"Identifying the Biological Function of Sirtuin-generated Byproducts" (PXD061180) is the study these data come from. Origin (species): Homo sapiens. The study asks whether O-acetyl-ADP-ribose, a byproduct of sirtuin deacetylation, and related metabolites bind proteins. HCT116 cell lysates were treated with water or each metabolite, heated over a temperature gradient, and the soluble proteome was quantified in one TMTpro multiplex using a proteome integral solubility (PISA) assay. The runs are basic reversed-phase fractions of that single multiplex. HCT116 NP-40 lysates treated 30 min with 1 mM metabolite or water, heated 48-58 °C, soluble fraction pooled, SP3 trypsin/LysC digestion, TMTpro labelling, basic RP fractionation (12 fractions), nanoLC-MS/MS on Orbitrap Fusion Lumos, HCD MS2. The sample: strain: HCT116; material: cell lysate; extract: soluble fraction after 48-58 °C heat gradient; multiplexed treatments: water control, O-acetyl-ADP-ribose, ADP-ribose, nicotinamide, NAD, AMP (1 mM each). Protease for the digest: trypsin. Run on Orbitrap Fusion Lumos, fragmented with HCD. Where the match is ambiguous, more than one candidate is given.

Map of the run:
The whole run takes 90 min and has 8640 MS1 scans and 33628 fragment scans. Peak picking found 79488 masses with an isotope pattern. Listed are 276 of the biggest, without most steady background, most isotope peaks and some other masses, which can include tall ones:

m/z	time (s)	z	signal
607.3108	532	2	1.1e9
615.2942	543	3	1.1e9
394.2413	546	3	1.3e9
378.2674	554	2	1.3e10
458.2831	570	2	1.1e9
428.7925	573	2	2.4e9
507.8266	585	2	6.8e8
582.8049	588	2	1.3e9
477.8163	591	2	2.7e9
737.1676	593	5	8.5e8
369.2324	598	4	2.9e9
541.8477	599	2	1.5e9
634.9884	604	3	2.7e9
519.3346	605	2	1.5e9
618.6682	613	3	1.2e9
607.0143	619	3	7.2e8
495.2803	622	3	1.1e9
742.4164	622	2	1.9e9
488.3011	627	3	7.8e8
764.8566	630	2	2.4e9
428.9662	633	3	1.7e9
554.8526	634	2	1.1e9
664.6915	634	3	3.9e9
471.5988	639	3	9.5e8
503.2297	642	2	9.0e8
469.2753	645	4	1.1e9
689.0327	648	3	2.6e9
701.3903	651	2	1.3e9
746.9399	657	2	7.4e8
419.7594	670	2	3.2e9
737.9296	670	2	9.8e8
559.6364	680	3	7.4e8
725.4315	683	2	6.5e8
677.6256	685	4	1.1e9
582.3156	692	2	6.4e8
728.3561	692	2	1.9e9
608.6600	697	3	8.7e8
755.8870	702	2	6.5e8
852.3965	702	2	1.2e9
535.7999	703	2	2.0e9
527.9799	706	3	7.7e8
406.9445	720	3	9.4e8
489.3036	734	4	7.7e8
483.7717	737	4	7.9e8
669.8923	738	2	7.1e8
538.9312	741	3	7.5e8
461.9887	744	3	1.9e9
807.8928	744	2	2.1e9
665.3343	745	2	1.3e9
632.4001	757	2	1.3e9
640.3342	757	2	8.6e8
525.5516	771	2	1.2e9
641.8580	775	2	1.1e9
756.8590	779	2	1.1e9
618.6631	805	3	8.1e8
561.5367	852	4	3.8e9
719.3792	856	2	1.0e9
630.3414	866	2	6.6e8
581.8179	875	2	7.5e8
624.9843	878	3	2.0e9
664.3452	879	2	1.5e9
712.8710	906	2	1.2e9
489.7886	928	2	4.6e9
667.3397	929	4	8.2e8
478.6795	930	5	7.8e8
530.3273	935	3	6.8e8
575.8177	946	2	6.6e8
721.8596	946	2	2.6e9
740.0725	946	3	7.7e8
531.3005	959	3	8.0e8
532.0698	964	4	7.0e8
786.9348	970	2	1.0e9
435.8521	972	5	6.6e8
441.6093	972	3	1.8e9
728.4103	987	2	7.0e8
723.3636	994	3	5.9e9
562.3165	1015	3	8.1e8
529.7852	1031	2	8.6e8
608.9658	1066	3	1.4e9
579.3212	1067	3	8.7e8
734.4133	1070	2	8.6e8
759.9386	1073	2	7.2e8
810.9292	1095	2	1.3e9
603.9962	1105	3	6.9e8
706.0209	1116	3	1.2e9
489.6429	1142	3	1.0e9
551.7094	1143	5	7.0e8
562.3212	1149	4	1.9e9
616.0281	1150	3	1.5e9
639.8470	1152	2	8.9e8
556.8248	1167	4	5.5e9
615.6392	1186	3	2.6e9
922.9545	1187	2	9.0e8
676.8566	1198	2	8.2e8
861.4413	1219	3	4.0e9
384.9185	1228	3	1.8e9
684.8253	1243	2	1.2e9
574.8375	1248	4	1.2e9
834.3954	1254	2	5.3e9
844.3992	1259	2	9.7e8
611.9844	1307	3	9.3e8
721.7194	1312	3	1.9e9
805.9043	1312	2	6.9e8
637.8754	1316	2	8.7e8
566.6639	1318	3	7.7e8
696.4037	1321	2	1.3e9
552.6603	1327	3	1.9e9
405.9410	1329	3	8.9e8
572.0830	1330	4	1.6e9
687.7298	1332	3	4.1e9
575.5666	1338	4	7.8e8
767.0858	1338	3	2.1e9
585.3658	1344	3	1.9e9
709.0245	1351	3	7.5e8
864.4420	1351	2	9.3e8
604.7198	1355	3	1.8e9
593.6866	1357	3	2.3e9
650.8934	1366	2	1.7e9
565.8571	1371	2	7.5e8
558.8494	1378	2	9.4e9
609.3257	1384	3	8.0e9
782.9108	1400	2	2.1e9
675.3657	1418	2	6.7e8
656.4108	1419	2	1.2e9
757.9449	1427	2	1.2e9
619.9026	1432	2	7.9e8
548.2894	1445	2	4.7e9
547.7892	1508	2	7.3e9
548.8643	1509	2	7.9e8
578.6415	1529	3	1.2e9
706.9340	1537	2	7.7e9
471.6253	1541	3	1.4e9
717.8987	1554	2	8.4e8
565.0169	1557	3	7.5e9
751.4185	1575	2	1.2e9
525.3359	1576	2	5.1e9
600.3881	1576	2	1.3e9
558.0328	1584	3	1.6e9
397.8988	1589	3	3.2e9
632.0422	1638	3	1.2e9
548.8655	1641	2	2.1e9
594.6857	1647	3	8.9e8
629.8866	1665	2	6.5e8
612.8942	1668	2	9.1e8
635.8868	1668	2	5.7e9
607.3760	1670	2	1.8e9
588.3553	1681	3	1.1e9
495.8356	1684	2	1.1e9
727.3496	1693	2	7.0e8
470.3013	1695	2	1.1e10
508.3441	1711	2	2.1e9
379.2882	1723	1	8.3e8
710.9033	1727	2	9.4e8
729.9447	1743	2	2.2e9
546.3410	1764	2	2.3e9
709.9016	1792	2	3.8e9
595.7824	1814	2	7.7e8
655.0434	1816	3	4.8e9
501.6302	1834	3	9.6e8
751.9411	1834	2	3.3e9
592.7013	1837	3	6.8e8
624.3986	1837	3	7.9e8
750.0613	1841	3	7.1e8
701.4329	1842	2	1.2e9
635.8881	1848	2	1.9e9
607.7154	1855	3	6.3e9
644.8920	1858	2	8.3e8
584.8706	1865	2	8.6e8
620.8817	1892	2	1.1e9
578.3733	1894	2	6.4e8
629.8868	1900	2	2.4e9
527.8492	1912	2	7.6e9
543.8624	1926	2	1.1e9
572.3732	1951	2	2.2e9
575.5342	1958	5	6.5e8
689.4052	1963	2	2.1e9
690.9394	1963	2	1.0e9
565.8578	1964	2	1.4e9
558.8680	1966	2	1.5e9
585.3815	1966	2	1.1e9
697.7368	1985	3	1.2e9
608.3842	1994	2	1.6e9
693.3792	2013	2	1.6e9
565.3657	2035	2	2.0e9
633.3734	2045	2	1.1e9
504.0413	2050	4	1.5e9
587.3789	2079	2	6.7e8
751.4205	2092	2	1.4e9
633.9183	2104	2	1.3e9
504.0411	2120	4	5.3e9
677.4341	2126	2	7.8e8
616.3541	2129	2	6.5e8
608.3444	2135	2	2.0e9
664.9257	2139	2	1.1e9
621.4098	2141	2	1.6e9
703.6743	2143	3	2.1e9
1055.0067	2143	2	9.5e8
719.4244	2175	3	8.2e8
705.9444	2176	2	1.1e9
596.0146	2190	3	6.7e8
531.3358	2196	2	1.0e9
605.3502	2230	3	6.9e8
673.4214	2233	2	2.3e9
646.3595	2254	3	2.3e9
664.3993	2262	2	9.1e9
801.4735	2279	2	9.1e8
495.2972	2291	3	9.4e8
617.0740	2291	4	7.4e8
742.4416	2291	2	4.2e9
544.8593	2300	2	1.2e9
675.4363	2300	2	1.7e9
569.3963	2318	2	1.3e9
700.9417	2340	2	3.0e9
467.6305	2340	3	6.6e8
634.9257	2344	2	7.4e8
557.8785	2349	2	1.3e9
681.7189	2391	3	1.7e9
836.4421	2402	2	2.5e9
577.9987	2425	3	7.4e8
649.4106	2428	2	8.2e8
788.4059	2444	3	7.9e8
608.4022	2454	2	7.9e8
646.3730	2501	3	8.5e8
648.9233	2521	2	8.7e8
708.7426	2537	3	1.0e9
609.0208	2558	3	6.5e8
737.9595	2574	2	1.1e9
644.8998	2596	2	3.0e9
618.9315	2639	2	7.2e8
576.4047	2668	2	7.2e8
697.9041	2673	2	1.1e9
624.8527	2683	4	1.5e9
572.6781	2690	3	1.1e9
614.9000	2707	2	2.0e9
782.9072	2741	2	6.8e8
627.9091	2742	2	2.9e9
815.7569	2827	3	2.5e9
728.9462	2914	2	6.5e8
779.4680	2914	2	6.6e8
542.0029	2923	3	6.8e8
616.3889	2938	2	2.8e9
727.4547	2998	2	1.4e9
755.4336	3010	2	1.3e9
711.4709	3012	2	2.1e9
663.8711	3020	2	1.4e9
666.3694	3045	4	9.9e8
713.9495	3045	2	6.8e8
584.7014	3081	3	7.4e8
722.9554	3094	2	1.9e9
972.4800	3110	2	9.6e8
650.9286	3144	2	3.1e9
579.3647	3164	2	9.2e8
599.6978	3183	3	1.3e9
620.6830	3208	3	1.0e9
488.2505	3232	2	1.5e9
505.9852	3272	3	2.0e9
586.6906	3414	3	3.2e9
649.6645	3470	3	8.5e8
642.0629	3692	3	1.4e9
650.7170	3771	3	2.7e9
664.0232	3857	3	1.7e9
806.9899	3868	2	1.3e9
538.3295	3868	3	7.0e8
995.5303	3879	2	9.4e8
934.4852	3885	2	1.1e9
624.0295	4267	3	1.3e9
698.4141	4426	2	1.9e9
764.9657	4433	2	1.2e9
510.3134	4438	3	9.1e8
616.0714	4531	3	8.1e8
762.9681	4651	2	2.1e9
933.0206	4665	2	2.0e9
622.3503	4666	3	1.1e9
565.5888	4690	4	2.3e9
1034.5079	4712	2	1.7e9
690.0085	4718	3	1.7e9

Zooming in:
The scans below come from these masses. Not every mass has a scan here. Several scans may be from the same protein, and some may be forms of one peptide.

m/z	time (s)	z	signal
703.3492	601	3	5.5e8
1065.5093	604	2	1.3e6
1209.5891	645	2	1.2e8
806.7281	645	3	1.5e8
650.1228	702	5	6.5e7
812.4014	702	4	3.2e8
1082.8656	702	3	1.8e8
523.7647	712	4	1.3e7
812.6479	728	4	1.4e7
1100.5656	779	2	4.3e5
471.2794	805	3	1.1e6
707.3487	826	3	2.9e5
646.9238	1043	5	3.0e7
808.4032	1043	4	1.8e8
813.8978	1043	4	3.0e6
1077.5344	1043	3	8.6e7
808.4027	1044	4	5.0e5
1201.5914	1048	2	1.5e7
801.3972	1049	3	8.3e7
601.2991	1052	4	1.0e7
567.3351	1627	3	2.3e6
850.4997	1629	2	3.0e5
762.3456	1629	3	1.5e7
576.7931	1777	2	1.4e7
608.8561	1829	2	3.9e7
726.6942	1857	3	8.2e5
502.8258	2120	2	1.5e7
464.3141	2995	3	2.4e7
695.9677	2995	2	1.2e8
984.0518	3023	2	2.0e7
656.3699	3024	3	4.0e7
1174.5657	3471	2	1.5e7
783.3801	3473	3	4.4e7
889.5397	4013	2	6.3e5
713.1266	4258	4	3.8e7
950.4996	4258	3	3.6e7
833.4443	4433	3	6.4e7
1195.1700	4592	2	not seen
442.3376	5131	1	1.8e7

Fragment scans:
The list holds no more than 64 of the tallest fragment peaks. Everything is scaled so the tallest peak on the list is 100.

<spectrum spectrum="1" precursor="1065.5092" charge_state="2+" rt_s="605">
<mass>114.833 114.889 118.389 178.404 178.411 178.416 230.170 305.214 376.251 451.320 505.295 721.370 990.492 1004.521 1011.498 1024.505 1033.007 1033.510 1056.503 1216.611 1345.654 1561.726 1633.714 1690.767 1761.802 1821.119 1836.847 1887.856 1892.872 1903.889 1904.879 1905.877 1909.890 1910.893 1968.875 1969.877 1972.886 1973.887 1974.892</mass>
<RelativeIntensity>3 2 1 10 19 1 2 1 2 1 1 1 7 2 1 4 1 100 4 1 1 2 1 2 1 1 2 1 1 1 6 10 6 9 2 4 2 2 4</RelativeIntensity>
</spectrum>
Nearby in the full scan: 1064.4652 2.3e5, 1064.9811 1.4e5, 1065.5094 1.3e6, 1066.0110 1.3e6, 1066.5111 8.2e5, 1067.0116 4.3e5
Ranked matches:
  [TMTpro]-AESEEM[Oxidation]ETSQAGSK[TMTpro] and a sodium ion in place of a proton (+21.982 Da), position not fixed by the fragments - 40%
  something else - 60%
Protein: Heat shock 70 kDa protein 4 (HSPA4, P34932), if the peptide is right
Interpreted peaks:
451.320,y1
376.251,b1
505.295,b2
721.370,b4
1216.611,y9-CH4SO
1345.654,y10-CH4SO
1561.726,y12-CH4SO
1690.767,y13-CH4SO
1033.510,parent-CH4SO²⁺
1056.503,parent-H2O²⁺
305.214,tag ion

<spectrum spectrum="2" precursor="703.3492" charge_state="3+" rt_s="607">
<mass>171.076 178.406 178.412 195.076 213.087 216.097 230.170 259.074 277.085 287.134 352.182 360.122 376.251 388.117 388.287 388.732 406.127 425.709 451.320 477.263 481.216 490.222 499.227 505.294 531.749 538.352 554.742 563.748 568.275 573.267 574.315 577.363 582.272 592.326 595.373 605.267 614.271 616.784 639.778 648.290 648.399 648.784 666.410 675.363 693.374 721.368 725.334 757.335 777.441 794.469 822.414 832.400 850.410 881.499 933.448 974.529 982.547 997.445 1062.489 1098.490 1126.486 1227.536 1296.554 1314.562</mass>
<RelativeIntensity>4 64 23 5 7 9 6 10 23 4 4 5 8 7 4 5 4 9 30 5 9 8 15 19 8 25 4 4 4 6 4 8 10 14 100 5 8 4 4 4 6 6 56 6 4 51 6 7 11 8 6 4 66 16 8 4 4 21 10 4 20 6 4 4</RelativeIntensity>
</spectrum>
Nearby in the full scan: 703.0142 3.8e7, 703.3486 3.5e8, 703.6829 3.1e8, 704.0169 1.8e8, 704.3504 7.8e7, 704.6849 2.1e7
Ranked matches:
  [TMTpro]-AESEEM[Oxidation]ETSQAGSK[TMTpro] - 99%
Protein: Heat shock 70 kDa protein 4 (HSPA4, P34932)
Interpreted peaks:
451.320,y1
538.352,y2
595.373,y3
666.410,y4
794.469,y5
881.499,y6
982.547,y7
376.251,b1
505.294,b2
592.326,b3
721.368,b4
850.410,b5
997.445,b6
1126.486,b7
1227.536,b8
1314.562,b9
577.363,y3-H2O
648.399,y4-H2O
777.441,y5-NH3
388.732,y5-H2O²⁺
574.315,b3-H2O
832.400,b5-H2O
933.448,b6-CH4SO
1062.489,b7-CH4SO
1296.554,b9-H2O
693.374,a4
822.414,a5
1098.490,a7
216.097,SQ internal
259.074,EM[Oxidation]-H2O internal
277.085,EM[Oxidation] internal
287.134,SQA internal
388.117,EEM[Oxidation]-H2O internal
406.127,EEM[Oxidation] internal

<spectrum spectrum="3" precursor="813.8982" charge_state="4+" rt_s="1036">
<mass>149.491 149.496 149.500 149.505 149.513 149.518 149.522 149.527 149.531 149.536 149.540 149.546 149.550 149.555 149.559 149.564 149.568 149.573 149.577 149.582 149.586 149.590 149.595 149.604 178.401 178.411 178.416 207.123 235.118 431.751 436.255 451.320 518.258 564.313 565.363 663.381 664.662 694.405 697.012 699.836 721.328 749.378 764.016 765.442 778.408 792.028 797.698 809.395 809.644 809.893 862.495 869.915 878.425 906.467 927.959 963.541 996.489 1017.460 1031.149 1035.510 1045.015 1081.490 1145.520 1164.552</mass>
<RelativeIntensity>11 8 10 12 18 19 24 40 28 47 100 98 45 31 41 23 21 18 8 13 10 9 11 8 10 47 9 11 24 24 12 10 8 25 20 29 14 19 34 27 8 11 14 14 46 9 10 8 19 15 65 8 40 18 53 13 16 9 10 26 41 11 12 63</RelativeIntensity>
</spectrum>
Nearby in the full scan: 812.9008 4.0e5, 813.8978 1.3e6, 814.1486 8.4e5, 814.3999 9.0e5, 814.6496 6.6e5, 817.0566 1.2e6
Ranked matches:
  [TMTpro]-MQVDQEEPHVEEQQQQTPAENK[TMTpro] and a sodium ion in place of a proton (+21.982 Da), position not fixed by the fragments - 90%
Protein: Heat shock 70 kDa protein 4 (HSPA4, P34932)
Interpreted peaks:
451.320,y1
565.363,y2
694.405,y3
765.442,y4
862.495,y5
431.751,y5²⁺
963.541,y6
878.425,y12²⁺
927.959,y13²⁺
996.489,y14²⁺
664.662,y14³⁺
1045.015,y15²⁺
697.012,y15³⁺
436.255,b1
564.313,b2
663.381,b3
778.408,b4
906.467,b5
1035.510,b6
1164.552,b7
699.836,b9²⁺
1017.460,b14²⁺
1081.490,b15²⁺
1145.520,b16²⁺
869.915,y12-NH3²⁺
809.395,parent-H2O⁴⁺
809.644,parent-NH3⁴⁺
207.123,PH-CO internal
235.118,PH internal
809.893,parent-NH3⁴⁺+i

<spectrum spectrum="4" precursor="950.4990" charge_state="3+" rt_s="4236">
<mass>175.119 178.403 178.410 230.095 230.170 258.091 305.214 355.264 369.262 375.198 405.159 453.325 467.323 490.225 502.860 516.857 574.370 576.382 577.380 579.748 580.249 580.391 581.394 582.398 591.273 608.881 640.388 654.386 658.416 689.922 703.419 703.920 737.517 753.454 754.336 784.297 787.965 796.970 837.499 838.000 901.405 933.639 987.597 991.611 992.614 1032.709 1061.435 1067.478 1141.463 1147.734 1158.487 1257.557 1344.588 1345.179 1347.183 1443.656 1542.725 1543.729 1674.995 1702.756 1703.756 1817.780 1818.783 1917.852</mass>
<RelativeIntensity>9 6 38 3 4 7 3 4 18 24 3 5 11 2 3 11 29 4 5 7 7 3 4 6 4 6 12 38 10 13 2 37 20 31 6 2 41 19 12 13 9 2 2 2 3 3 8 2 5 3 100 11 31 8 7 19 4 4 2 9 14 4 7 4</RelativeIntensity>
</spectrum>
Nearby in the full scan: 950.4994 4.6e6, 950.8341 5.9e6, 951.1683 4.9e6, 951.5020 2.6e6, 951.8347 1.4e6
Ranked matches:
  [TMTpro]-K[TMTpro]PVVDC[Carbamidomethyl]VVSVPC[Carbamidomethyl]FYTDAER - 99%
Protein: Heat shock 70 kDa protein 4 (HSPA4, P34932)
Interpreted peaks:
175.119,y1
375.198,y3
490.225,y4
591.273,y5
754.336,y6
901.405,y7
1061.435,y8
1158.487,y9
579.748,y9²⁺
1257.557,y10
1344.588,y11
1443.656,y12
1542.725,y13
1702.756,y14
1817.780,y15
737.517,b1
369.262,b1²⁺
933.639,b3
467.323,b3²⁺
1032.709,b4
516.857,b4²⁺
1147.734,b5
574.370,b5²⁺
654.386,b6²⁺
703.920,b7²⁺
753.454,b8²⁺
796.970,b9²⁺
1141.463,y9-NH3
787.965,b9-H2O²⁺
837.499,b10-H2O²⁺
230.095,PC[Carbamidomethyl]-CO internal
258.091,PC[Carbamidomethyl] internal
405.159,PC[Carbamidomethyl]F internal
784.297,PC[Carbamidomethyl]FYTD internal
305.214,tag ion
580.249,y9²⁺+i
838.000,b10-H2O²⁺+i
1543.729,y13+i
1703.756,y14+i
1818.783,y15+i

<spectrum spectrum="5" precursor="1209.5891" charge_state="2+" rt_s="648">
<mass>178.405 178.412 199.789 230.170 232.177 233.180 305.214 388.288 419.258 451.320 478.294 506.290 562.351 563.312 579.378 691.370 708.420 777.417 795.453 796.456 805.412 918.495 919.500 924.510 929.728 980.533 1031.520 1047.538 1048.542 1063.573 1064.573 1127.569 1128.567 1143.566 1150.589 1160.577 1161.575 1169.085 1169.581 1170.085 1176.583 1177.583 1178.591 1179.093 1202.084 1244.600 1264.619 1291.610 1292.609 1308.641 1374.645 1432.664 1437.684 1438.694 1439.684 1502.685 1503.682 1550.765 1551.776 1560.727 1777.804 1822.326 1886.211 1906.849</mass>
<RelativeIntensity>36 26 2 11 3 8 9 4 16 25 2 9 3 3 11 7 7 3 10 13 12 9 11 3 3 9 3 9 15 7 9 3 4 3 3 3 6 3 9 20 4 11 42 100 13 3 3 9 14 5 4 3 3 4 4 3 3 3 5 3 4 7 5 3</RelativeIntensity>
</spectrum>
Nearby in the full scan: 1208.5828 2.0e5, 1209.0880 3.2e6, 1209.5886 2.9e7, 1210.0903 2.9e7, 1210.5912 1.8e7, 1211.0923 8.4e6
Ranked matches:
  [TMTpro]-NSGQNLEEDM[Oxidation]GQSEQK[TMTpro] - 99%
Protein: GrpE protein homolog 1, mitochondrial (GRPEL1, Q9HAV7)
Interpreted peaks:
451.320,y1
579.378,y2
708.420,y3
795.453,y4
980.533,y6
1127.569,y7
419.258,b1
506.290,b2
563.312,b3
691.370,b4
805.412,b5
918.495,b6
1047.538,b7
1176.583,b8
1291.610,b9
562.351,y2-NH3
1063.573,y7-CH4SO
1178.591,y8-CH4SO
1374.645,b10-CH4SO
478.294,a2
777.417,a5
1177.583,parent-CH4SO²⁺
305.214,tag ion
1064.573,y7-CH4SO+i

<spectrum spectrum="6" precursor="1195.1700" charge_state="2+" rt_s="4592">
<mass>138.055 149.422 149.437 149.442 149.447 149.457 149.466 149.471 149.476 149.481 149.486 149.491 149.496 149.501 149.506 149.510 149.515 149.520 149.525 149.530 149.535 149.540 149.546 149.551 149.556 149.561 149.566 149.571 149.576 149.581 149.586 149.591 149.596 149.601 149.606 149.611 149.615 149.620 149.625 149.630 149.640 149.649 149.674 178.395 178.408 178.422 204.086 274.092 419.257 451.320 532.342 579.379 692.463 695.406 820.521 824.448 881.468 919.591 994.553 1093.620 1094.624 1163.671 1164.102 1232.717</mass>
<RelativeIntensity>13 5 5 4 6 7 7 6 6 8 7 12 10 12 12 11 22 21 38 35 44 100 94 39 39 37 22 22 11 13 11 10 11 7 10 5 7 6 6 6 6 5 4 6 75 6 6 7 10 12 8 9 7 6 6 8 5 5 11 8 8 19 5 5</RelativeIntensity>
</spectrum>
Ranked matches:
  [TMTpro]-NLYEGLVM[Oxidation]TEVQIQK[TMTpro] - 90%
Protein: GrpE protein homolog 1, mitochondrial (GRPEL1, Q9HAV7)
Interpreted peaks:
451.320,y1
579.379,y2
692.463,y3
820.521,y4
919.591,y5
419.257,b1
532.342,b2
695.406,b3
824.448,b4
881.468,b5
994.553,b6
1093.620,b7
1232.717,y8-CH4SO
1094.624,b7+i

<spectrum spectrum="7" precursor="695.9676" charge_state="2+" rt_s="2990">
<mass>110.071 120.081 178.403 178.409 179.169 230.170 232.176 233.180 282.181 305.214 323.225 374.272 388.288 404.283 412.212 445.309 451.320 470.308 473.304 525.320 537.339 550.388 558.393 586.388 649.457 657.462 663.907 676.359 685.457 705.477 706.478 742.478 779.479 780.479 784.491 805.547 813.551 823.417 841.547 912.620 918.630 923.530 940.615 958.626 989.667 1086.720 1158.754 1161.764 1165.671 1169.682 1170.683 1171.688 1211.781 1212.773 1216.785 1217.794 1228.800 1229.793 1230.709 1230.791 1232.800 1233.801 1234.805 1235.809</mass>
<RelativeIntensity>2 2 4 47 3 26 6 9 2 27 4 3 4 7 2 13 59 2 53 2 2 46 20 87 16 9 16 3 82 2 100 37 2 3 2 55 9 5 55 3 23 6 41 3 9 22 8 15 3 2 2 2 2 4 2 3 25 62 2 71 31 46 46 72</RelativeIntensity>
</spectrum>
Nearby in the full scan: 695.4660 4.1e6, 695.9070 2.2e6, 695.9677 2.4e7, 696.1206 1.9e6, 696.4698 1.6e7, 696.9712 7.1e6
Ranked matches:
  [TMTpro]-PALVGVVK[TMTpro] - 99%
Protein: GrpE protein homolog 1, mitochondrial (GRPEL1, Q9HAV7)
Interpreted peaks:
451.320,y1
550.388,y2
649.457,y3
706.478,y4
805.547,y5
918.630,y6
989.667,y7
473.304,b2
586.388,b3
685.457,b4
742.478,b5
841.547,b6
940.615,b7
374.272,a1
445.309,a2
558.393,a3
657.462,a4
813.551,a6
912.620,a7
305.214,tag ion

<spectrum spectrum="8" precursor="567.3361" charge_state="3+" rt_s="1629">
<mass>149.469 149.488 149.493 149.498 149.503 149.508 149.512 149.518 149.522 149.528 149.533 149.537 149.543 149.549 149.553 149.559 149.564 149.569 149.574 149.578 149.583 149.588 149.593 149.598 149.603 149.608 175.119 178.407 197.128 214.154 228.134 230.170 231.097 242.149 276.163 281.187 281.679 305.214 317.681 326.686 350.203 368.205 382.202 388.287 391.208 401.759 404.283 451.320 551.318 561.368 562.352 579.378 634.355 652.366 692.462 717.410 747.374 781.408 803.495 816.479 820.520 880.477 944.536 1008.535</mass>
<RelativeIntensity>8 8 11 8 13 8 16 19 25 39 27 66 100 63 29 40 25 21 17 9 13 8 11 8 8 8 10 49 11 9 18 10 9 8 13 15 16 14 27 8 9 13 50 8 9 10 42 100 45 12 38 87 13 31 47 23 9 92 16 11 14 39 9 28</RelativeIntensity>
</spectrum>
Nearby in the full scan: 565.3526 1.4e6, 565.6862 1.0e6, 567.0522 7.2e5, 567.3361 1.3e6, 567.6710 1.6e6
Relative to scan 6, this peptide measures about 689.34 Da lighter. Recurring here: that scan's y1, y2, y3 and y4. Shifted by that mass: scan 6's b7 to 404.283 (b1 here).
Ranked matches:
  [TMTpro]-VM[Oxidation]TEVQIQK[TMTpro] - 99%
Protein: GrpE protein homolog 1, mitochondrial (GRPEL1, Q9HAV7)
Interpreted peaks:
451.320,y1
579.378,y2
692.462,y3
820.520,y4
404.283,b1
551.318,b2
652.366,b3
781.408,b4
880.477,b5
1008.535,b6
561.368,y2-H2O
562.352,y2-NH3
281.679,y2-NH3²⁺
803.495,y4-NH3
634.355,b3-H2O
717.410,b4-CH4SO
816.479,b5-CH4SO
944.536,b6-CH4SO
305.214,tag ion

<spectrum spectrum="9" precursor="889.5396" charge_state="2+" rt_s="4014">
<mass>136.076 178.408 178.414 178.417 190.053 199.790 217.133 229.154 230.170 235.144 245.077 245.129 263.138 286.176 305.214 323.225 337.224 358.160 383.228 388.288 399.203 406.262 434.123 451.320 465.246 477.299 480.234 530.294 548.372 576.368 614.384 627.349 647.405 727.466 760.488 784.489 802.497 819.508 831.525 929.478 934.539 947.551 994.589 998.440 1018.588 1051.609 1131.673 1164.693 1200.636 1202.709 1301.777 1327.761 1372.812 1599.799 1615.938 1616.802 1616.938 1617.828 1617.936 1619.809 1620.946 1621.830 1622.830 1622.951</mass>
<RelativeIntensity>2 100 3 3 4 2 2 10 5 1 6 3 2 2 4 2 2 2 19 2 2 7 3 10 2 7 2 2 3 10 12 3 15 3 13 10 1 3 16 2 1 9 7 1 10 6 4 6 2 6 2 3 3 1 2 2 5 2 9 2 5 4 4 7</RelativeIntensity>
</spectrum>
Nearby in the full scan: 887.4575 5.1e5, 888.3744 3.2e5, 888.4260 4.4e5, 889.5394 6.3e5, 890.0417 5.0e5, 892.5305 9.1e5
Ranked matches:
  [TMTpro]-TAVALAYGIYK[TMTpro] - 99%
Protein: Heat shock 70 kDa protein 4 (HSPA4, P34932) (or a close relative)
Interpreted peaks:
451.320,y1
614.384,y2
727.466,y3
784.489,y4
947.551,y5
1018.588,y6
1131.673,y7
1202.709,y8
1301.777,y9
1372.812,y10
406.262,b1
477.299,b2
576.368,b3
647.405,b4
760.488,b5
831.525,b6
994.589,b7
1051.609,b8
1164.693,b9
1327.761,b10
548.372,a3
136.076,imm Y
305.214,tag ion

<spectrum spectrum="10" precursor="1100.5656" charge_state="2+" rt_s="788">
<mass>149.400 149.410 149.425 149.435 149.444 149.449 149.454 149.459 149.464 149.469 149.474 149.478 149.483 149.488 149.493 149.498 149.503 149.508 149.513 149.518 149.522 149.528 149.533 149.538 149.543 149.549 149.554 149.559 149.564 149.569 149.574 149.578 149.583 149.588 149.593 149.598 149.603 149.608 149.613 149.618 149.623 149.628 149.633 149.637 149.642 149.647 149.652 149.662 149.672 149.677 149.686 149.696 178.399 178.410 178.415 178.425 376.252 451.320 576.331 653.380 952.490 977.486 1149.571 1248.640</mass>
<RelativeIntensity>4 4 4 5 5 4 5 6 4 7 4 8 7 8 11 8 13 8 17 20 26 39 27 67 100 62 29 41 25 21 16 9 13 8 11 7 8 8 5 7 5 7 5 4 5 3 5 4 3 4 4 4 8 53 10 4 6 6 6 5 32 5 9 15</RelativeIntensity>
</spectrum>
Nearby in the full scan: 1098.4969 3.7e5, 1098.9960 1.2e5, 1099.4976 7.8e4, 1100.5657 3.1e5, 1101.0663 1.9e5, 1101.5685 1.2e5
Ranked matches:
  [TMTpro]-AAEQGTDTAVPSDSDK[TMTpro] - 65%
  something else - 35%
Protein: Heat shock 70 kDa protein 4 (HSPA4, P34932), if the peptide is right
Interpreted peaks:
451.320,y1
653.380,y3
952.490,y6
376.252,b1
576.331,b3
977.486,b7
1149.571,b9
1248.640,b10

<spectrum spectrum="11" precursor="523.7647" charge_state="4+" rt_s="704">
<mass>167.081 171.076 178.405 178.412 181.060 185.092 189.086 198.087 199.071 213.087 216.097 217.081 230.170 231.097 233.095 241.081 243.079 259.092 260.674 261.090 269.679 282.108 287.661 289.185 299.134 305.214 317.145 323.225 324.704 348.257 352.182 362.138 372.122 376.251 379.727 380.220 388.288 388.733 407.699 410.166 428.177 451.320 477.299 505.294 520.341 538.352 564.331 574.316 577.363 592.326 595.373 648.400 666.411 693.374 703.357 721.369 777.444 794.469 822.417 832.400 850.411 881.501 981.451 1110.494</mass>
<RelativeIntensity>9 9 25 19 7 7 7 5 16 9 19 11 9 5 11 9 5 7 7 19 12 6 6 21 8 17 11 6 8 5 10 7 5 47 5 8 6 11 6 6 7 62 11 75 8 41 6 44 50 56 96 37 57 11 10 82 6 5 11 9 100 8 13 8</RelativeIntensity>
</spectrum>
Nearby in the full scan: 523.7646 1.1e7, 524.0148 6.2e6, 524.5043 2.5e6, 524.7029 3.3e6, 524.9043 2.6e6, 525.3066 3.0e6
Against scan 2, this peptide measures about 16.00 Da lighter. Recurring here: that scan's b4, b5, y1, y2, y3, y4, y5 and y6. Shifted by that mass: scan 2's b6 to 981.451, b7 to 1110.494.
Ranked matches:
  [TMTpro]-AESEEMETSQAGSK[TMTpro] - 99%
Protein: Heat shock 70 kDa protein 4 (HSPA4, P34932)
Interpreted peaks:
451.320,y1
538.352,y2
269.679,y2²⁺
595.373,y3
666.411,y4
794.469,y5
881.501,y6
376.251,b1
505.294,b2
592.326,b3
721.369,b4
850.411,b5
981.451,b6
1110.494,b7
520.341,y2-H2O
260.674,y2-H2O²⁺
577.363,y3-H2O
289.185,y3-H2O²⁺
648.400,y4-H2O
324.704,y4-H2O²⁺
777.444,y5-NH3
388.733,y5-H2O²⁺
574.316,b3-H2O
703.357,b4-H2O
832.400,b5-H2O
348.257,a1
477.299,a2
564.331,a3
693.374,a4
822.417,a5
171.076,TS-H2O internal
189.086,TS internal
198.087,SQ-H2O internal
199.071,ES-H2O internal
213.087,ET-H2O internal
216.097,SQ internal
217.081,ES internal
231.097,ET internal
233.095,EM-CO internal
241.081,EE-H2O internal
243.079,EM-H2O internal
259.092,EE internal
261.090,EM internal
299.134,TSQ-H2O internal
317.145,TSQ internal
362.138,MET internal
305.214,tag ion

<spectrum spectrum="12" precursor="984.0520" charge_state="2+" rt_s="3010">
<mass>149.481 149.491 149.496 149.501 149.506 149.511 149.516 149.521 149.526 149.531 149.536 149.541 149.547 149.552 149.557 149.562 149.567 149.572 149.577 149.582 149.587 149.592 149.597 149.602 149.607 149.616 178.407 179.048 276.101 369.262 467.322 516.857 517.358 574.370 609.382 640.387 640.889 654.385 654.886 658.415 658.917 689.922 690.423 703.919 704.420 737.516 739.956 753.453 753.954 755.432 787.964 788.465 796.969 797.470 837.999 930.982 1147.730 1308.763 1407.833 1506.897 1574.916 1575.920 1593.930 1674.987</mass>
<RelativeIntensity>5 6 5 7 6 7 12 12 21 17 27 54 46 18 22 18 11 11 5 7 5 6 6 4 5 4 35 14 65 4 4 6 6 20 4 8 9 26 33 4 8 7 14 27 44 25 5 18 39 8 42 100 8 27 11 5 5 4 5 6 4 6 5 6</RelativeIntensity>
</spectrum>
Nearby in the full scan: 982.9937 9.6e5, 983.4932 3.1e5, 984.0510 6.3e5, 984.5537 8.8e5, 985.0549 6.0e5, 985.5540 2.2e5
Compared with scan 4, the neutral mass is about 882.39 Da lighter. Recurring here: scan 4's b1, b5, b6²⁺, b7²⁺, b8²⁺ and b9²⁺. Moved by the same mass: scan 4's y8 to 179.048 (y1 here), y9 to 276.101 (y2 here).
Ranked matches:
  [TMTpro]-K[TMTpro]PVVDC[Carbamidomethyl]VVSVPC[Carbamidomethyl] - 99%
Protein: Heat shock 70 kDa protein 4 (HSPA4, P34932)
Interpreted peaks:
179.048,y1
276.101,y2
737.516,b1
1147.730,b5
654.385,b6²⁺
703.919,b7²⁺
753.453,b8²⁺
796.969,b9²⁺
1574.916,b9-H2O
787.964,b9-H2O²⁺
1674.987,b10-NH3
654.886,b6²⁺+i
704.420,b7²⁺+i
1575.920,b9-H2O+i

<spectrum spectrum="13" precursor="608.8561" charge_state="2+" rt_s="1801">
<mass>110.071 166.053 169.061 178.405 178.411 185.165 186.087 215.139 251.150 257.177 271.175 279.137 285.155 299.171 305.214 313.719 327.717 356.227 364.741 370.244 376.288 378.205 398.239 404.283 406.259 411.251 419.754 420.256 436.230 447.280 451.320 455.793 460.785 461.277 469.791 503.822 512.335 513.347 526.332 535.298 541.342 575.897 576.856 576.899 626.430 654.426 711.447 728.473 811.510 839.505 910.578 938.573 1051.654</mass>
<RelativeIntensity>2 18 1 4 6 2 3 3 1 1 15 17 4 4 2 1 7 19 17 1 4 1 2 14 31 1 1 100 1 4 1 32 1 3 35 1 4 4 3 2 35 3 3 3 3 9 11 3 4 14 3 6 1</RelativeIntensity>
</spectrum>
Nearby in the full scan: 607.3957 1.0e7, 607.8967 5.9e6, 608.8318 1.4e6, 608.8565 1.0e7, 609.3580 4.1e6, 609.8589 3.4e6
Ranked matches:
  [TMTpro]-VHIGQVIM[Oxidation] - 99%
Protein: Large ribosomal subunit protein uL16 (RPL10, P27635) (or a close relative)
Interpreted peaks:
166.053,y1
279.137,y2
378.205,y3
404.283,b1
541.342,b2
654.426,b3
711.447,b4
356.227,b4²⁺
839.505,b5
420.256,b5²⁺
938.573,b6
469.791,b6²⁺
1051.654,b7
526.332,b7²⁺
215.139,y2-CH4SO
411.251,b5-H2O²⁺
460.785,b6-H2O²⁺
461.277,b6-NH3²⁺
376.288,a1
513.347,a2
626.430,a3
811.510,a5
910.578,a6
576.856,parent-CH4SO²⁺
186.087,GQ internal
251.150,HI internal
285.155,GQV internal
299.171,IGQ internal
398.239,IGQV internal
436.230,HIGQ internal
110.071,imm H
305.214,tag ion

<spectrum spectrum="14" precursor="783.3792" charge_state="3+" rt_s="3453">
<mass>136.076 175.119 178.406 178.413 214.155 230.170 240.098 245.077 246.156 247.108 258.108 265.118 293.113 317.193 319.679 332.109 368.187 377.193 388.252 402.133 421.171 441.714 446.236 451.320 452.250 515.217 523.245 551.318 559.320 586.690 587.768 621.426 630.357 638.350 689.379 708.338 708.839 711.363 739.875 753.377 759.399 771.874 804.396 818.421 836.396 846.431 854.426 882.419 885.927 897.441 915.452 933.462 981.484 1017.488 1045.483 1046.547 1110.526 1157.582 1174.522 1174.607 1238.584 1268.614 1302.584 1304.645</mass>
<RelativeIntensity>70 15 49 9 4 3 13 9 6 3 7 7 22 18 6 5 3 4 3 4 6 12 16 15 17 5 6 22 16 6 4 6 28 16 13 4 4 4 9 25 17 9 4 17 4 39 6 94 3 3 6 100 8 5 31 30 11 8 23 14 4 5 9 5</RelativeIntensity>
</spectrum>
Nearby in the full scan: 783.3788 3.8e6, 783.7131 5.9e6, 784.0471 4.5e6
Ranked matches:
  [TMTpro]-M[Oxidation]VSDEYEQLSSEALEAAR - 99%
Protein: Large ribosomal subunit protein uL16 (RPL10, P27635) (or a close relative)
Interpreted peaks:
175.119,y1
246.156,y2
317.193,y3
446.236,y4
559.320,y5
630.357,y6
759.399,y7
846.431,y8
933.462,y9
1046.547,y10
1174.607,y11
452.250,b1
551.318,b2
638.350,b3
753.377,b4
882.419,b5
1045.483,b6
1174.522,b7
1302.584,b8
915.452,y9-H2O
1157.582,y11-NH3
689.379,b4-CH4SO
818.421,b5-CH4SO
981.484,b6-CH4SO
1110.526,b7-CH4SO
1238.584,b8-CH4SO
854.426,a5
1017.488,a6
240.098,EQ-H2O internal
245.077,DE internal
258.108,EQ internal
265.118,EY-CO internal
293.113,EY internal
332.109,SDE internal
421.171,YEQ internal
136.076,imm Y

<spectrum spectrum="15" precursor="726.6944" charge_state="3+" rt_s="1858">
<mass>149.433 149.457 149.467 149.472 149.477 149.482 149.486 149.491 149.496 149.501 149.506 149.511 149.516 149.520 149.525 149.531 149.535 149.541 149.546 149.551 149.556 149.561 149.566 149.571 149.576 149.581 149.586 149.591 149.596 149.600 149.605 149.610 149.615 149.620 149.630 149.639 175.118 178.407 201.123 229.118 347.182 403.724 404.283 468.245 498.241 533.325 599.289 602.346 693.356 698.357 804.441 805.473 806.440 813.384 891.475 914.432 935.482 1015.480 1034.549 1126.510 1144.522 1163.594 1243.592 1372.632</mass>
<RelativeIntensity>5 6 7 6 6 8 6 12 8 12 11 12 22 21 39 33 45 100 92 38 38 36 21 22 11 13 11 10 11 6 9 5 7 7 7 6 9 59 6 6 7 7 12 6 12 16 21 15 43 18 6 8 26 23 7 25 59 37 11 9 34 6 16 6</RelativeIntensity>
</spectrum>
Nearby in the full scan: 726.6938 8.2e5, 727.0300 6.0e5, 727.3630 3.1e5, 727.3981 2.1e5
Ranked matches:
  [TMTpro]-VEC[Carbamidomethyl]LEVETTDVTGHER - 99%
Protein: Coiled-coil domain-containing protein R3HCC1L (R3HCC1L, Q7Z5L2)
Interpreted peaks:
175.118,y1
498.241,y4
599.289,y5
698.357,y6
813.384,y7
914.432,y8
1015.480,y9
1144.522,y10
1243.592,y11
1372.632,y12
404.283,b1
533.325,b2
693.356,b3
806.440,b4
935.482,b5
1034.549,b6
1163.594,b7
1126.510,y10-H2O

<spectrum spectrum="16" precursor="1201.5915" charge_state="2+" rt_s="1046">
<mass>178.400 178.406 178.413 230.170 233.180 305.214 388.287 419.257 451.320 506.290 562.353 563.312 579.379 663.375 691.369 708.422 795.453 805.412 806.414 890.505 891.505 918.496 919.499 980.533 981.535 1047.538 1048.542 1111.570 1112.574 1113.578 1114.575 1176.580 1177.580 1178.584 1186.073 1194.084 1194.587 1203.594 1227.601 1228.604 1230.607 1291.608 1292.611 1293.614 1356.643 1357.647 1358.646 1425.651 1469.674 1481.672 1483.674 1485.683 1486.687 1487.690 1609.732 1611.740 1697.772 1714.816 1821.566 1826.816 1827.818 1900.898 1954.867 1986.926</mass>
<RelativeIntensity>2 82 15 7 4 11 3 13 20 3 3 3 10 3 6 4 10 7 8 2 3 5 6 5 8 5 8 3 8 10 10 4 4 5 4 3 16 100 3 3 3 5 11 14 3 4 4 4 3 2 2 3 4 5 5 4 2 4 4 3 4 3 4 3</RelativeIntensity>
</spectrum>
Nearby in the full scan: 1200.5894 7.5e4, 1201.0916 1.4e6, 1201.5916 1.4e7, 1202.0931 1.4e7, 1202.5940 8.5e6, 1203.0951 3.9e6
Compared with scan 5, the neutral mass is about 16.00 Da lighter. Shared peaks include scan 5's b7, b8, b9, y1, y2, y3, y4 and y6. Shifted by that mass: scan 5's y7 to 1111.570.
Ranked matches:
  [TMTpro]-NSGQNLEEDMGQSEQK[TMTpro] - 99%
Protein: GrpE protein homolog 1, mitochondrial (GRPEL1, Q9HAV7)
Interpreted peaks:
451.320,y1
579.379,y2
708.422,y3
795.453,y4
980.533,y6
1111.570,y7
419.257,b1
506.290,b2
563.312,b3
691.369,b4
805.412,b5
918.496,b6
1047.538,b7
1176.580,b8
1291.608,b9
562.353,y2-NH3
663.375,a4
890.505,a6
305.214,tag ion
1177.580,b8+i
1178.584,b8+2i

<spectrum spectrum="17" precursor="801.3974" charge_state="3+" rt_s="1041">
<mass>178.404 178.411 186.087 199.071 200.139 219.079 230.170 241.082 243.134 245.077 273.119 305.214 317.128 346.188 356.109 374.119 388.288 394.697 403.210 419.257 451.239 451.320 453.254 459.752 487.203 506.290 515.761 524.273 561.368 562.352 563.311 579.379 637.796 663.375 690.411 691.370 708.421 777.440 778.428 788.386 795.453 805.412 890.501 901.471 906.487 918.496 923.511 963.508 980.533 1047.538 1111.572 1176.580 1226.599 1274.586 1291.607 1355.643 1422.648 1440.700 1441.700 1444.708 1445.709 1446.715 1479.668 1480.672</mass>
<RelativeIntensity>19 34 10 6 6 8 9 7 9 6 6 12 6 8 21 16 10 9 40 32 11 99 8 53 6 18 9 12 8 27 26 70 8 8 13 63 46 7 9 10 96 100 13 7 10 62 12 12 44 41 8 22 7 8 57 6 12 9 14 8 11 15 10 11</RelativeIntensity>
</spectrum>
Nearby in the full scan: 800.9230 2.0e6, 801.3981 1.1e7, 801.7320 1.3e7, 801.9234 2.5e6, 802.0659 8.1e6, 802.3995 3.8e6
The same neutral mass as scan 16, in a different charge state and at about the same time. The peaks in common include scan 16's b8, b9, y1, y2, y3, y4, y6 and y7.
Ranked matches:
  [TMTpro]-NSGQNLEEDMGQSEQK[TMTpro] - 99%
Protein: GrpE protein homolog 1, mitochondrial (GRPEL1, Q9HAV7)
Interpreted peaks:
451.320,y1
579.379,y2
708.421,y3
795.453,y4
923.511,y5
980.533,y6
1111.572,y7
1226.599,y8
1355.643,y9
419.257,b1
506.290,b2
563.311,b3
691.370,b4
805.412,b5
918.496,b6
1047.538,b7
1176.580,b8
1291.607,b9
1422.648,b10
1479.668,b11
561.368,y2-H2O
562.352,y2-NH3
690.411,y3-H2O
777.440,y4-H2O
778.428,y4-NH3
906.487,y5-NH3
453.254,y5-H2O²⁺
963.508,y6-NH3
788.386,b5-NH3
901.471,b6-NH3
1274.586,b9-NH3
663.375,a4
890.501,a6
186.087,GQ internal
243.134,LE internal
245.077,ED internal
273.119,SGQ internal
317.128,MGQ internal
356.109,EED-H2O internal
374.119,EED internal
487.203,LEED internal
305.214,tag ion
1480.672,b11+i

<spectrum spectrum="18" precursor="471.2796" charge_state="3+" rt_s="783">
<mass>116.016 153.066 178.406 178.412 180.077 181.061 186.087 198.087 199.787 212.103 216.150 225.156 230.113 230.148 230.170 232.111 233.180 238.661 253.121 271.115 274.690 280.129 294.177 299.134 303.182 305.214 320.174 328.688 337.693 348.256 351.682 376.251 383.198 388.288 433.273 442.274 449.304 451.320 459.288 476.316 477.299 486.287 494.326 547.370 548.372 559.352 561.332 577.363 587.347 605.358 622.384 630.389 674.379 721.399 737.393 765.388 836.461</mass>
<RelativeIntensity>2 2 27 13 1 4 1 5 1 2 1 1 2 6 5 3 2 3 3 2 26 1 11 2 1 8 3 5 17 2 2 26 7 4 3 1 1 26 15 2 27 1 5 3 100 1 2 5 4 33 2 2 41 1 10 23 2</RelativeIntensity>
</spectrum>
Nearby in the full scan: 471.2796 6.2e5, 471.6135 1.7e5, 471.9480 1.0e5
Ranked matches:
  [TMTpro]-ATQC[Carbamidomethyl]VPK[TMTpro] - 99%
Protein: GrpE protein homolog 1, mitochondrial (GRPEL1, Q9HAV7)
Interpreted peaks:
451.320,y1
548.372,y2
274.690,y2²⁺
376.251,b1
477.299,b2
605.358,b3
765.388,b4
459.288,b2-H2O
587.347,b3-H2O
348.256,a1
449.304,a2
577.363,a3
737.393,a4
212.103,TQ-H2O internal
230.113,TQ internal
305.214,tag ion

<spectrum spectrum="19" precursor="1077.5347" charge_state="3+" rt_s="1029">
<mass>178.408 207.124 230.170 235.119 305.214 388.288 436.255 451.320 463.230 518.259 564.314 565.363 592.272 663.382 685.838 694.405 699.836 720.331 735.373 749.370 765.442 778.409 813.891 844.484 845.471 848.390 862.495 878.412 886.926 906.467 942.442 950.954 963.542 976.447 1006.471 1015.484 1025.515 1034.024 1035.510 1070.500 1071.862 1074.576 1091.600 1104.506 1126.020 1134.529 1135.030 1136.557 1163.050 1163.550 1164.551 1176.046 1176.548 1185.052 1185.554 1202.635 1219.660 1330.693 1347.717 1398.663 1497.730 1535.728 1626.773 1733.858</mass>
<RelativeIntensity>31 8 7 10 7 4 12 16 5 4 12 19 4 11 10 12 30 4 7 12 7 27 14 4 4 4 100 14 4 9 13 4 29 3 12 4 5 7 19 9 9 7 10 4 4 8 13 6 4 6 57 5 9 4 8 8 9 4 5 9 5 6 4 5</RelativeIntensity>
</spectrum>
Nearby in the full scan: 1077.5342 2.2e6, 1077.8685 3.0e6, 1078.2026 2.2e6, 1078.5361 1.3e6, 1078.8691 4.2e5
Against scan 3, the neutral mass is about 21.98 Da lighter. Shared peaks include scan 3's b7, b9²⁺, y1, y2, y3, y4, y5 and y6. Shifted by that mass, divided by the ion's charge: that scan's b14²⁺ to 1006.471, b15²⁺ to 1070.500, b16²⁺ to 1134.529, y15²⁺ to 1034.024.
Ranked matches:
  [TMTpro]-MQVDQEEPHVEEQQQQTPAENK[TMTpro] - 99%
Protein: Heat shock 70 kDa protein 4 (HSPA4, P34932)
Interpreted peaks:
451.320,y1
565.363,y2
694.405,y3
765.442,y4
862.495,y5
963.542,y6
1091.600,y7
1219.660,y8
1347.717,y9
1733.858,y12
1034.024,y15²⁺
436.255,b1
564.314,b2
663.382,b3
778.409,b4
906.467,b5
1035.510,b6
1164.551,b7
1398.663,b9
699.836,b9²⁺
1497.730,b10
749.370,b10²⁺
1626.773,b11
813.891,b11²⁺
878.412,b12²⁺
942.442,b13²⁺
1006.471,b14²⁺
1070.500,b15²⁺
1134.529,b16²⁺
1185.052,b17²⁺
844.484,y5-H2O
845.471,y5-NH3
1074.576,y7-NH3
1202.635,y8-NH3
1330.693,y9-NH3
1025.515,y15-NH3²⁺
1126.020,b16-NH3²⁺
1176.046,b17-H2O²⁺
1176.548,b17-NH3²⁺
1136.557,a7
1071.862,parent-NH3³⁺
207.124,PH-CO internal
235.119,PH internal
463.230,EPHV internal
592.272,PHVEE internal
720.331,PHVEEQ internal
305.214,tag ion
1135.030,b16²⁺+i
1185.554,b17²⁺+i

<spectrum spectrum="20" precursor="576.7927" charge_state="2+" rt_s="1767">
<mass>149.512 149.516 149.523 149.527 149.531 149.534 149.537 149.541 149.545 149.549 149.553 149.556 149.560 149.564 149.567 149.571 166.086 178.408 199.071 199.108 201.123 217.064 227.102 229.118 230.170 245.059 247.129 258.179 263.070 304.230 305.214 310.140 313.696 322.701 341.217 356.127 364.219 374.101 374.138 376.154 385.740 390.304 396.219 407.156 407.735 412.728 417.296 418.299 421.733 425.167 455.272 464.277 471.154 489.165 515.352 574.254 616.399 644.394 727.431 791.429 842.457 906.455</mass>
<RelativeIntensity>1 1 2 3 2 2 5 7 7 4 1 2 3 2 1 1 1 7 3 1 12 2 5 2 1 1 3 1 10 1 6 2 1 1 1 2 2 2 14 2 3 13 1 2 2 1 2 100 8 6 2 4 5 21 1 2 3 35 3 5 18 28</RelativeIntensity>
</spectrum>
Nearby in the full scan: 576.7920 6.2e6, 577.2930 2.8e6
Ranked matches:
  [TMTpro]-LPEM[Oxidation]DID - 90%
Protein: Heat shock 70 kDa protein 4 (HSPA4, P34932)
Interpreted peaks:
247.129,y2
418.299,b1
515.352,b2
644.394,b3
791.429,b4
906.455,b5
229.118,y2-H2O
727.431,b4-CH4SO
842.457,b5-CH4SO
390.304,a1
616.399,a3
199.108,PE-CO internal
227.102,PE internal
263.070,M[Oxidation]D internal
356.127,PEM[Oxidation]-H2O internal
374.138,PEM[Oxidation] internal
376.154,M[Oxidation]DI internal
489.165,PEM[Oxidation]D internal
305.214,tag ion

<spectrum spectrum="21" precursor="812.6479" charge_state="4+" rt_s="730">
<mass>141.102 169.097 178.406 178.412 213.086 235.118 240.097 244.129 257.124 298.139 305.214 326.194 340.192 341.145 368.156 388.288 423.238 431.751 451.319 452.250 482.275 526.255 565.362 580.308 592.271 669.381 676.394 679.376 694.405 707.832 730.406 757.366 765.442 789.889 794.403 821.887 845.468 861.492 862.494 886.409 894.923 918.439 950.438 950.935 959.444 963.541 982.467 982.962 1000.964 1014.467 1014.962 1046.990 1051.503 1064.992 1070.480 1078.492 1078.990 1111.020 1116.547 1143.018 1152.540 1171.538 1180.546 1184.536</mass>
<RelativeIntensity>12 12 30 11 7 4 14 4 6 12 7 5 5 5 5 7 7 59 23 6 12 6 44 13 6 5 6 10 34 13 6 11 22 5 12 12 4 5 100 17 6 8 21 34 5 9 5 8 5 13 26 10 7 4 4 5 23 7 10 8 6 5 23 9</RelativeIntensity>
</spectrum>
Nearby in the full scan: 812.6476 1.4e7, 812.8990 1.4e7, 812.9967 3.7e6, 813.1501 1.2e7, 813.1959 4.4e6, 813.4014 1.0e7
Ranked matches:
  [TMTpro]-M[Oxidation]QVDQEEPHVEEQQQ[Deamidated]QTPAENK[TMTpro] - 35%
  [TMTpro]-M[Oxidation]QVDQEEPHVEEQQ[Deamidated]QQTPAENK[TMTpro] - 30%
  [TMTpro]-M[Oxidation]QVDQEEPHVEEQQQQ[Deamidated]TPAENK[TMTpro] - 20%
  [TMTpro]-M[Oxidation]QVDQEEPHVEEQ[Deamidated]QQQTPAENK[TMTpro] - 15%
Protein: Heat shock 70 kDa protein 4 (HSPA4, P34932)
Interpreted peaks, assuming the first:
451.319,y1
565.362,y2
694.405,y3
765.442,y4
862.494,y5
431.751,y5²⁺
963.541,y6
482.275,y6²⁺
452.250,b1
580.308,b2
679.376,b3
794.403,b4
1051.503,b6
1180.546,b7
707.832,b9²⁺
757.366,b10²⁺
821.887,b11²⁺
886.409,b12²⁺
950.438,b13²⁺
1014.467,b14²⁺
1078.990,b15²⁺
1143.018,b16²⁺
676.394,y3-H2O
845.468,y5-NH3
423.238,y5-NH3²⁺
730.406,b4-CH4SO
1116.547,b7-CH4SO
1070.480,b15-NH3²⁺
1184.536,b17-H2O²⁺
141.102,PA-CO internal
169.097,PA internal
235.118,PH internal
257.124,QQ internal
298.139,PAE internal
592.271,PHVEE internal
305.214,tag ion
950.935,b13²⁺+i
1014.962,b14²⁺+i

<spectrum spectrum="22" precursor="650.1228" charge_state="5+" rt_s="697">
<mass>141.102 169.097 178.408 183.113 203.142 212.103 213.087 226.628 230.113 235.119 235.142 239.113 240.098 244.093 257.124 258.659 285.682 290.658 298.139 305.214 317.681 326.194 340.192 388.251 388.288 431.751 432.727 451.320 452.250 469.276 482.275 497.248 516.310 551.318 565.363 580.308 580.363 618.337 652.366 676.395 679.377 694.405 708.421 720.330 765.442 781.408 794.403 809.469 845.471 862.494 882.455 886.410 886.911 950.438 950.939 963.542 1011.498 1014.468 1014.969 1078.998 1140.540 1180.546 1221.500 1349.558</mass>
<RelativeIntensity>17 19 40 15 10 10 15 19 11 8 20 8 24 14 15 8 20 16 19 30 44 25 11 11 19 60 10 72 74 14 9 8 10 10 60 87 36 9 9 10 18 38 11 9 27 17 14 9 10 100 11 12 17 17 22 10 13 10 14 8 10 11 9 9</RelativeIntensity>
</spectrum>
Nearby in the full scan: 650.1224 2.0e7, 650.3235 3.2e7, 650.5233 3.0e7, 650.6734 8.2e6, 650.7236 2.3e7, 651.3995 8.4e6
Relative to scan 19, this peptide measures about 16.00 Da heavier. Shared peaks include scan 19's y1, y2, y3, y4, y5 and y6. Shifted by that mass: that scan's b1 to 452.250, b2 to 580.308, b3 to 679.377, b4 to 794.403, b7 to 1180.546.
Ranked matches:
  [TMTpro]-M[Oxidation]QVDQEEPHVEEQQQQTPAENK[TMTpro] - 99%
Protein: Heat shock 70 kDa protein 4 (HSPA4, P34932)
Interpreted peaks:
451.320,y1
565.363,y2
694.405,y3
765.442,y4
862.494,y5
431.751,y5²⁺
963.542,y6
482.275,y6²⁺
452.250,b1
580.308,b2
679.377,b3
794.403,b4
1180.546,b7
886.410,b12²⁺
950.438,b13²⁺
1014.468,b14²⁺
676.395,y3-H2O
845.471,y5-NH3
516.310,b2-CH4SO
141.102,PA-CO internal
169.097,PA internal
212.103,QT-H2O internal
230.113,QT internal
235.119,PH internal
244.093,DQ internal
257.124,QQ internal
298.139,PAE internal
720.330,PHVEEQ internal
305.214,tag ion
886.911,b12²⁺+i
950.939,b13²⁺+i
1014.969,b14²⁺+i

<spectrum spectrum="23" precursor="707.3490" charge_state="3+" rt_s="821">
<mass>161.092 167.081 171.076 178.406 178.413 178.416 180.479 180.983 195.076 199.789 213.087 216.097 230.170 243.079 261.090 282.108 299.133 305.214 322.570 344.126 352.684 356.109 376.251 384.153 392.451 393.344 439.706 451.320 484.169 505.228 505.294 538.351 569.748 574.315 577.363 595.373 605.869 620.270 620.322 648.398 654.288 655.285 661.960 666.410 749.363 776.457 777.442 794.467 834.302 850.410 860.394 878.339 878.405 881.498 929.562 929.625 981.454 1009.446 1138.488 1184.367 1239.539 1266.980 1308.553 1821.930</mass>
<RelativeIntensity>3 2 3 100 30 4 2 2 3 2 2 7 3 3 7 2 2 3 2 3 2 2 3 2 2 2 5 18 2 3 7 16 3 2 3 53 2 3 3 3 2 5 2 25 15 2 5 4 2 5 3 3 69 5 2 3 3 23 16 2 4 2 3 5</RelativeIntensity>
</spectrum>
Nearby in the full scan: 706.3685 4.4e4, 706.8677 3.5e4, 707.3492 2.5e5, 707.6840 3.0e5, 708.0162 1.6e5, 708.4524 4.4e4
Relative to scan 11, this peptide measures about 28.00 Da heavier. Shared peaks include that scan's b1, b2, y1, y2, y3, y4, y5 and y6. Moved by the same mass: scan 11's b3 to 620.322, b4 to 749.363, b5 to 878.405, b6 to 1009.446, b7 to 1138.488.
Ranked matches:
  [TMTpro]-AES[Formyl]EEMETSQAGSK[TMTpro] - 90%
Protein: Heat shock 70 kDa protein 4 (HSPA4, P34932)
Interpreted peaks:
451.320,y1
538.351,y2
595.373,y3
666.410,y4
794.467,y5
881.498,y6
376.251,b1
505.294,b2
620.322,b3
749.363,b4
878.405,b5
1009.446,b6
1138.488,b7
1239.539,b8
577.363,y3-H2O
648.398,y4-H2O
776.457,y5-H2O
777.442,y5-NH3
860.394,b5-H2O
1308.553,b9-H2O
850.410,a5
981.454,a6
216.097,SQ internal
243.079,EM-H2O internal
261.090,EM internal
305.214,tag ion

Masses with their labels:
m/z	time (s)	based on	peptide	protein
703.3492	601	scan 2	[TMTpro]-AESEEM[Oxidation]ETSQAGSK[TMTpro]	HSPA4
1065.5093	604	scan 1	[TMTpro]-AESEEM[Oxidation]ETSQAGSK[TMTpro] plus a sodium ion in place of a proton (+21.982 Da), site not determined (only a guess)	HSPA4, if the peptide is right
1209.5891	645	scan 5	[TMTpro]-NSGQNLEEDM[Oxidation]GQSEQK[TMTpro]	GRPEL1
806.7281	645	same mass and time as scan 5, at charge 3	[TMTpro]-NSGQNLEEDM[Oxidation]GQSEQK[TMTpro]	GRPEL1
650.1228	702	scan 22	[TMTpro]-M[Oxidation]QVDQEEPHVEEQQQQTPAENK[TMTpro]	HSPA4
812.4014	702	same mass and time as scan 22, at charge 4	[TMTpro]-M[Oxidation]QVDQEEPHVEEQQQQTPAENK[TMTpro]	HSPA4
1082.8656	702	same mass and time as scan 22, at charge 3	[TMTpro]-M[Oxidation]QVDQEEPHVEEQQQQTPAENK[TMTpro]	HSPA4
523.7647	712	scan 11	[TMTpro]-AESEEMETSQAGSK[TMTpro]	HSPA4
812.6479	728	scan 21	[TMTpro]-M[Oxidation]QVDQEEPHVEEQQQ[Deamidated]QTPAENK[TMTpro] (site uncertain)	HSPA4
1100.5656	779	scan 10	[TMTpro]-AAEQGTDTAVPSDSDK[TMTpro] (uncertain)	HSPA4, if the peptide is right
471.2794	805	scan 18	[TMTpro]-ATQC[Carbamidomethyl]VPK[TMTpro]	GRPEL1
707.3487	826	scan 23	[TMTpro]-AES[Formyl]EEMETSQAGSK[TMTpro]	HSPA4
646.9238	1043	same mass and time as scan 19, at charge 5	[TMTpro]-MQVDQEEPHVEEQQQQTPAENK[TMTpro]	HSPA4
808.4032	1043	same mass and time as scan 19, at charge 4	[TMTpro]-MQVDQEEPHVEEQQQQTPAENK[TMTpro]	HSPA4
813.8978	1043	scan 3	[TMTpro]-MQVDQEEPHVEEQQQQTPAENK[TMTpro] with a sodium ion in place of a proton (+21.982 Da); the site is not settled	HSPA4
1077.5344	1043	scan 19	[TMTpro]-MQVDQEEPHVEEQQQQTPAENK[TMTpro]	HSPA4
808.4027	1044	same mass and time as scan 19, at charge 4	[TMTpro]-MQVDQEEPHVEEQQQQTPAENK[TMTpro]	HSPA4
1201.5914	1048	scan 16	[TMTpro]-NSGQNLEEDMGQSEQK[TMTpro]	GRPEL1
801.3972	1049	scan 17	[TMTpro]-NSGQNLEEDMGQSEQK[TMTpro]	GRPEL1
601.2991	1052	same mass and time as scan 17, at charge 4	[TMTpro]-NSGQNLEEDMGQSEQK[TMTpro]	GRPEL1
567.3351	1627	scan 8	[TMTpro]-VM[Oxidation]TEVQIQK[TMTpro]	GRPEL1
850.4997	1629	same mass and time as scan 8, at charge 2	[TMTpro]-VM[Oxidation]TEVQIQK[TMTpro]	GRPEL1
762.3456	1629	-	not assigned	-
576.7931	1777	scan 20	[TMTpro]-LPEM[Oxidation]DID	HSPA4
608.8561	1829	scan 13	[TMTpro]-VHIGQVIM[Oxidation]	RPL10 (or a close relative)
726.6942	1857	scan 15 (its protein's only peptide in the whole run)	[TMTpro]-VEC[Carbamidomethyl]LEVETTDVTGHER	R3HCC1L (rests on one peptide)
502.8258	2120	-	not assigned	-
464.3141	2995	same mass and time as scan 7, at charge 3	[TMTpro]-PALVGVVK[TMTpro]	GRPEL1
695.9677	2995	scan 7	[TMTpro]-PALVGVVK[TMTpro]	GRPEL1
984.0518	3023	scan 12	[TMTpro]-K[TMTpro]PVVDC[Carbamidomethyl]VVSVPC[Carbamidomethyl]	HSPA4
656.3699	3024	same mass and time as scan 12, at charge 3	[TMTpro]-K[TMTpro]PVVDC[Carbamidomethyl]VVSVPC[Carbamidomethyl]	HSPA4
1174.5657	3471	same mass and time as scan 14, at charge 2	[TMTpro]-M[Oxidation]VSDEYEQLSSEALEAAR	RPL10 (or a close relative)
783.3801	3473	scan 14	[TMTpro]-M[Oxidation]VSDEYEQLSSEALEAAR	RPL10 (or a close relative)
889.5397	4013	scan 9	[TMTpro]-TAVALAYGIYK[TMTpro]	HSPA4 (or a close relative)
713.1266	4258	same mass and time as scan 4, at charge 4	[TMTpro]-K[TMTpro]PVVDC[Carbamidomethyl]VVSVPC[Carbamidomethyl]FYTDAER	HSPA4
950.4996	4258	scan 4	[TMTpro]-K[TMTpro]PVVDC[Carbamidomethyl]VVSVPC[Carbamidomethyl]FYTDAER	HSPA4
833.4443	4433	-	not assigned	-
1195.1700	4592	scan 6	[TMTpro]-NLYEGLVM[Oxidation]TEVQIQK[TMTpro]	GRPEL1
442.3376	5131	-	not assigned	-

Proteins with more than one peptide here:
- Scans 2, 3, 4, 9, 11, 12, 19, 20, 21, 22 and 23: 6 peptides of Heat shock 70 kDa protein 4 (HSPA4, P34932). These scans cover residues 135-153, 175-185, 522-557 and 834-840 of its 840 residues. 1 of the peptides could also come from a close relative. Scans 1 and 10 may belong here too.
- Scans 5, 6, 7, 8, 16, 17 and 18: 5 peptides of GrpE protein homolog 1, mitochondrial (GRPEL1, Q9HAV7). These scans cover residues 35-50, 121-127, 139-153 and 208-215 of its 217 residues.
- Scans 13 and 14: 2 peptides of Large ribosomal subunit protein uL16 (RPL10, P27635). These scans cover residues 52-69 and 129-136 of its 214 residues. Each could also come from a close relative.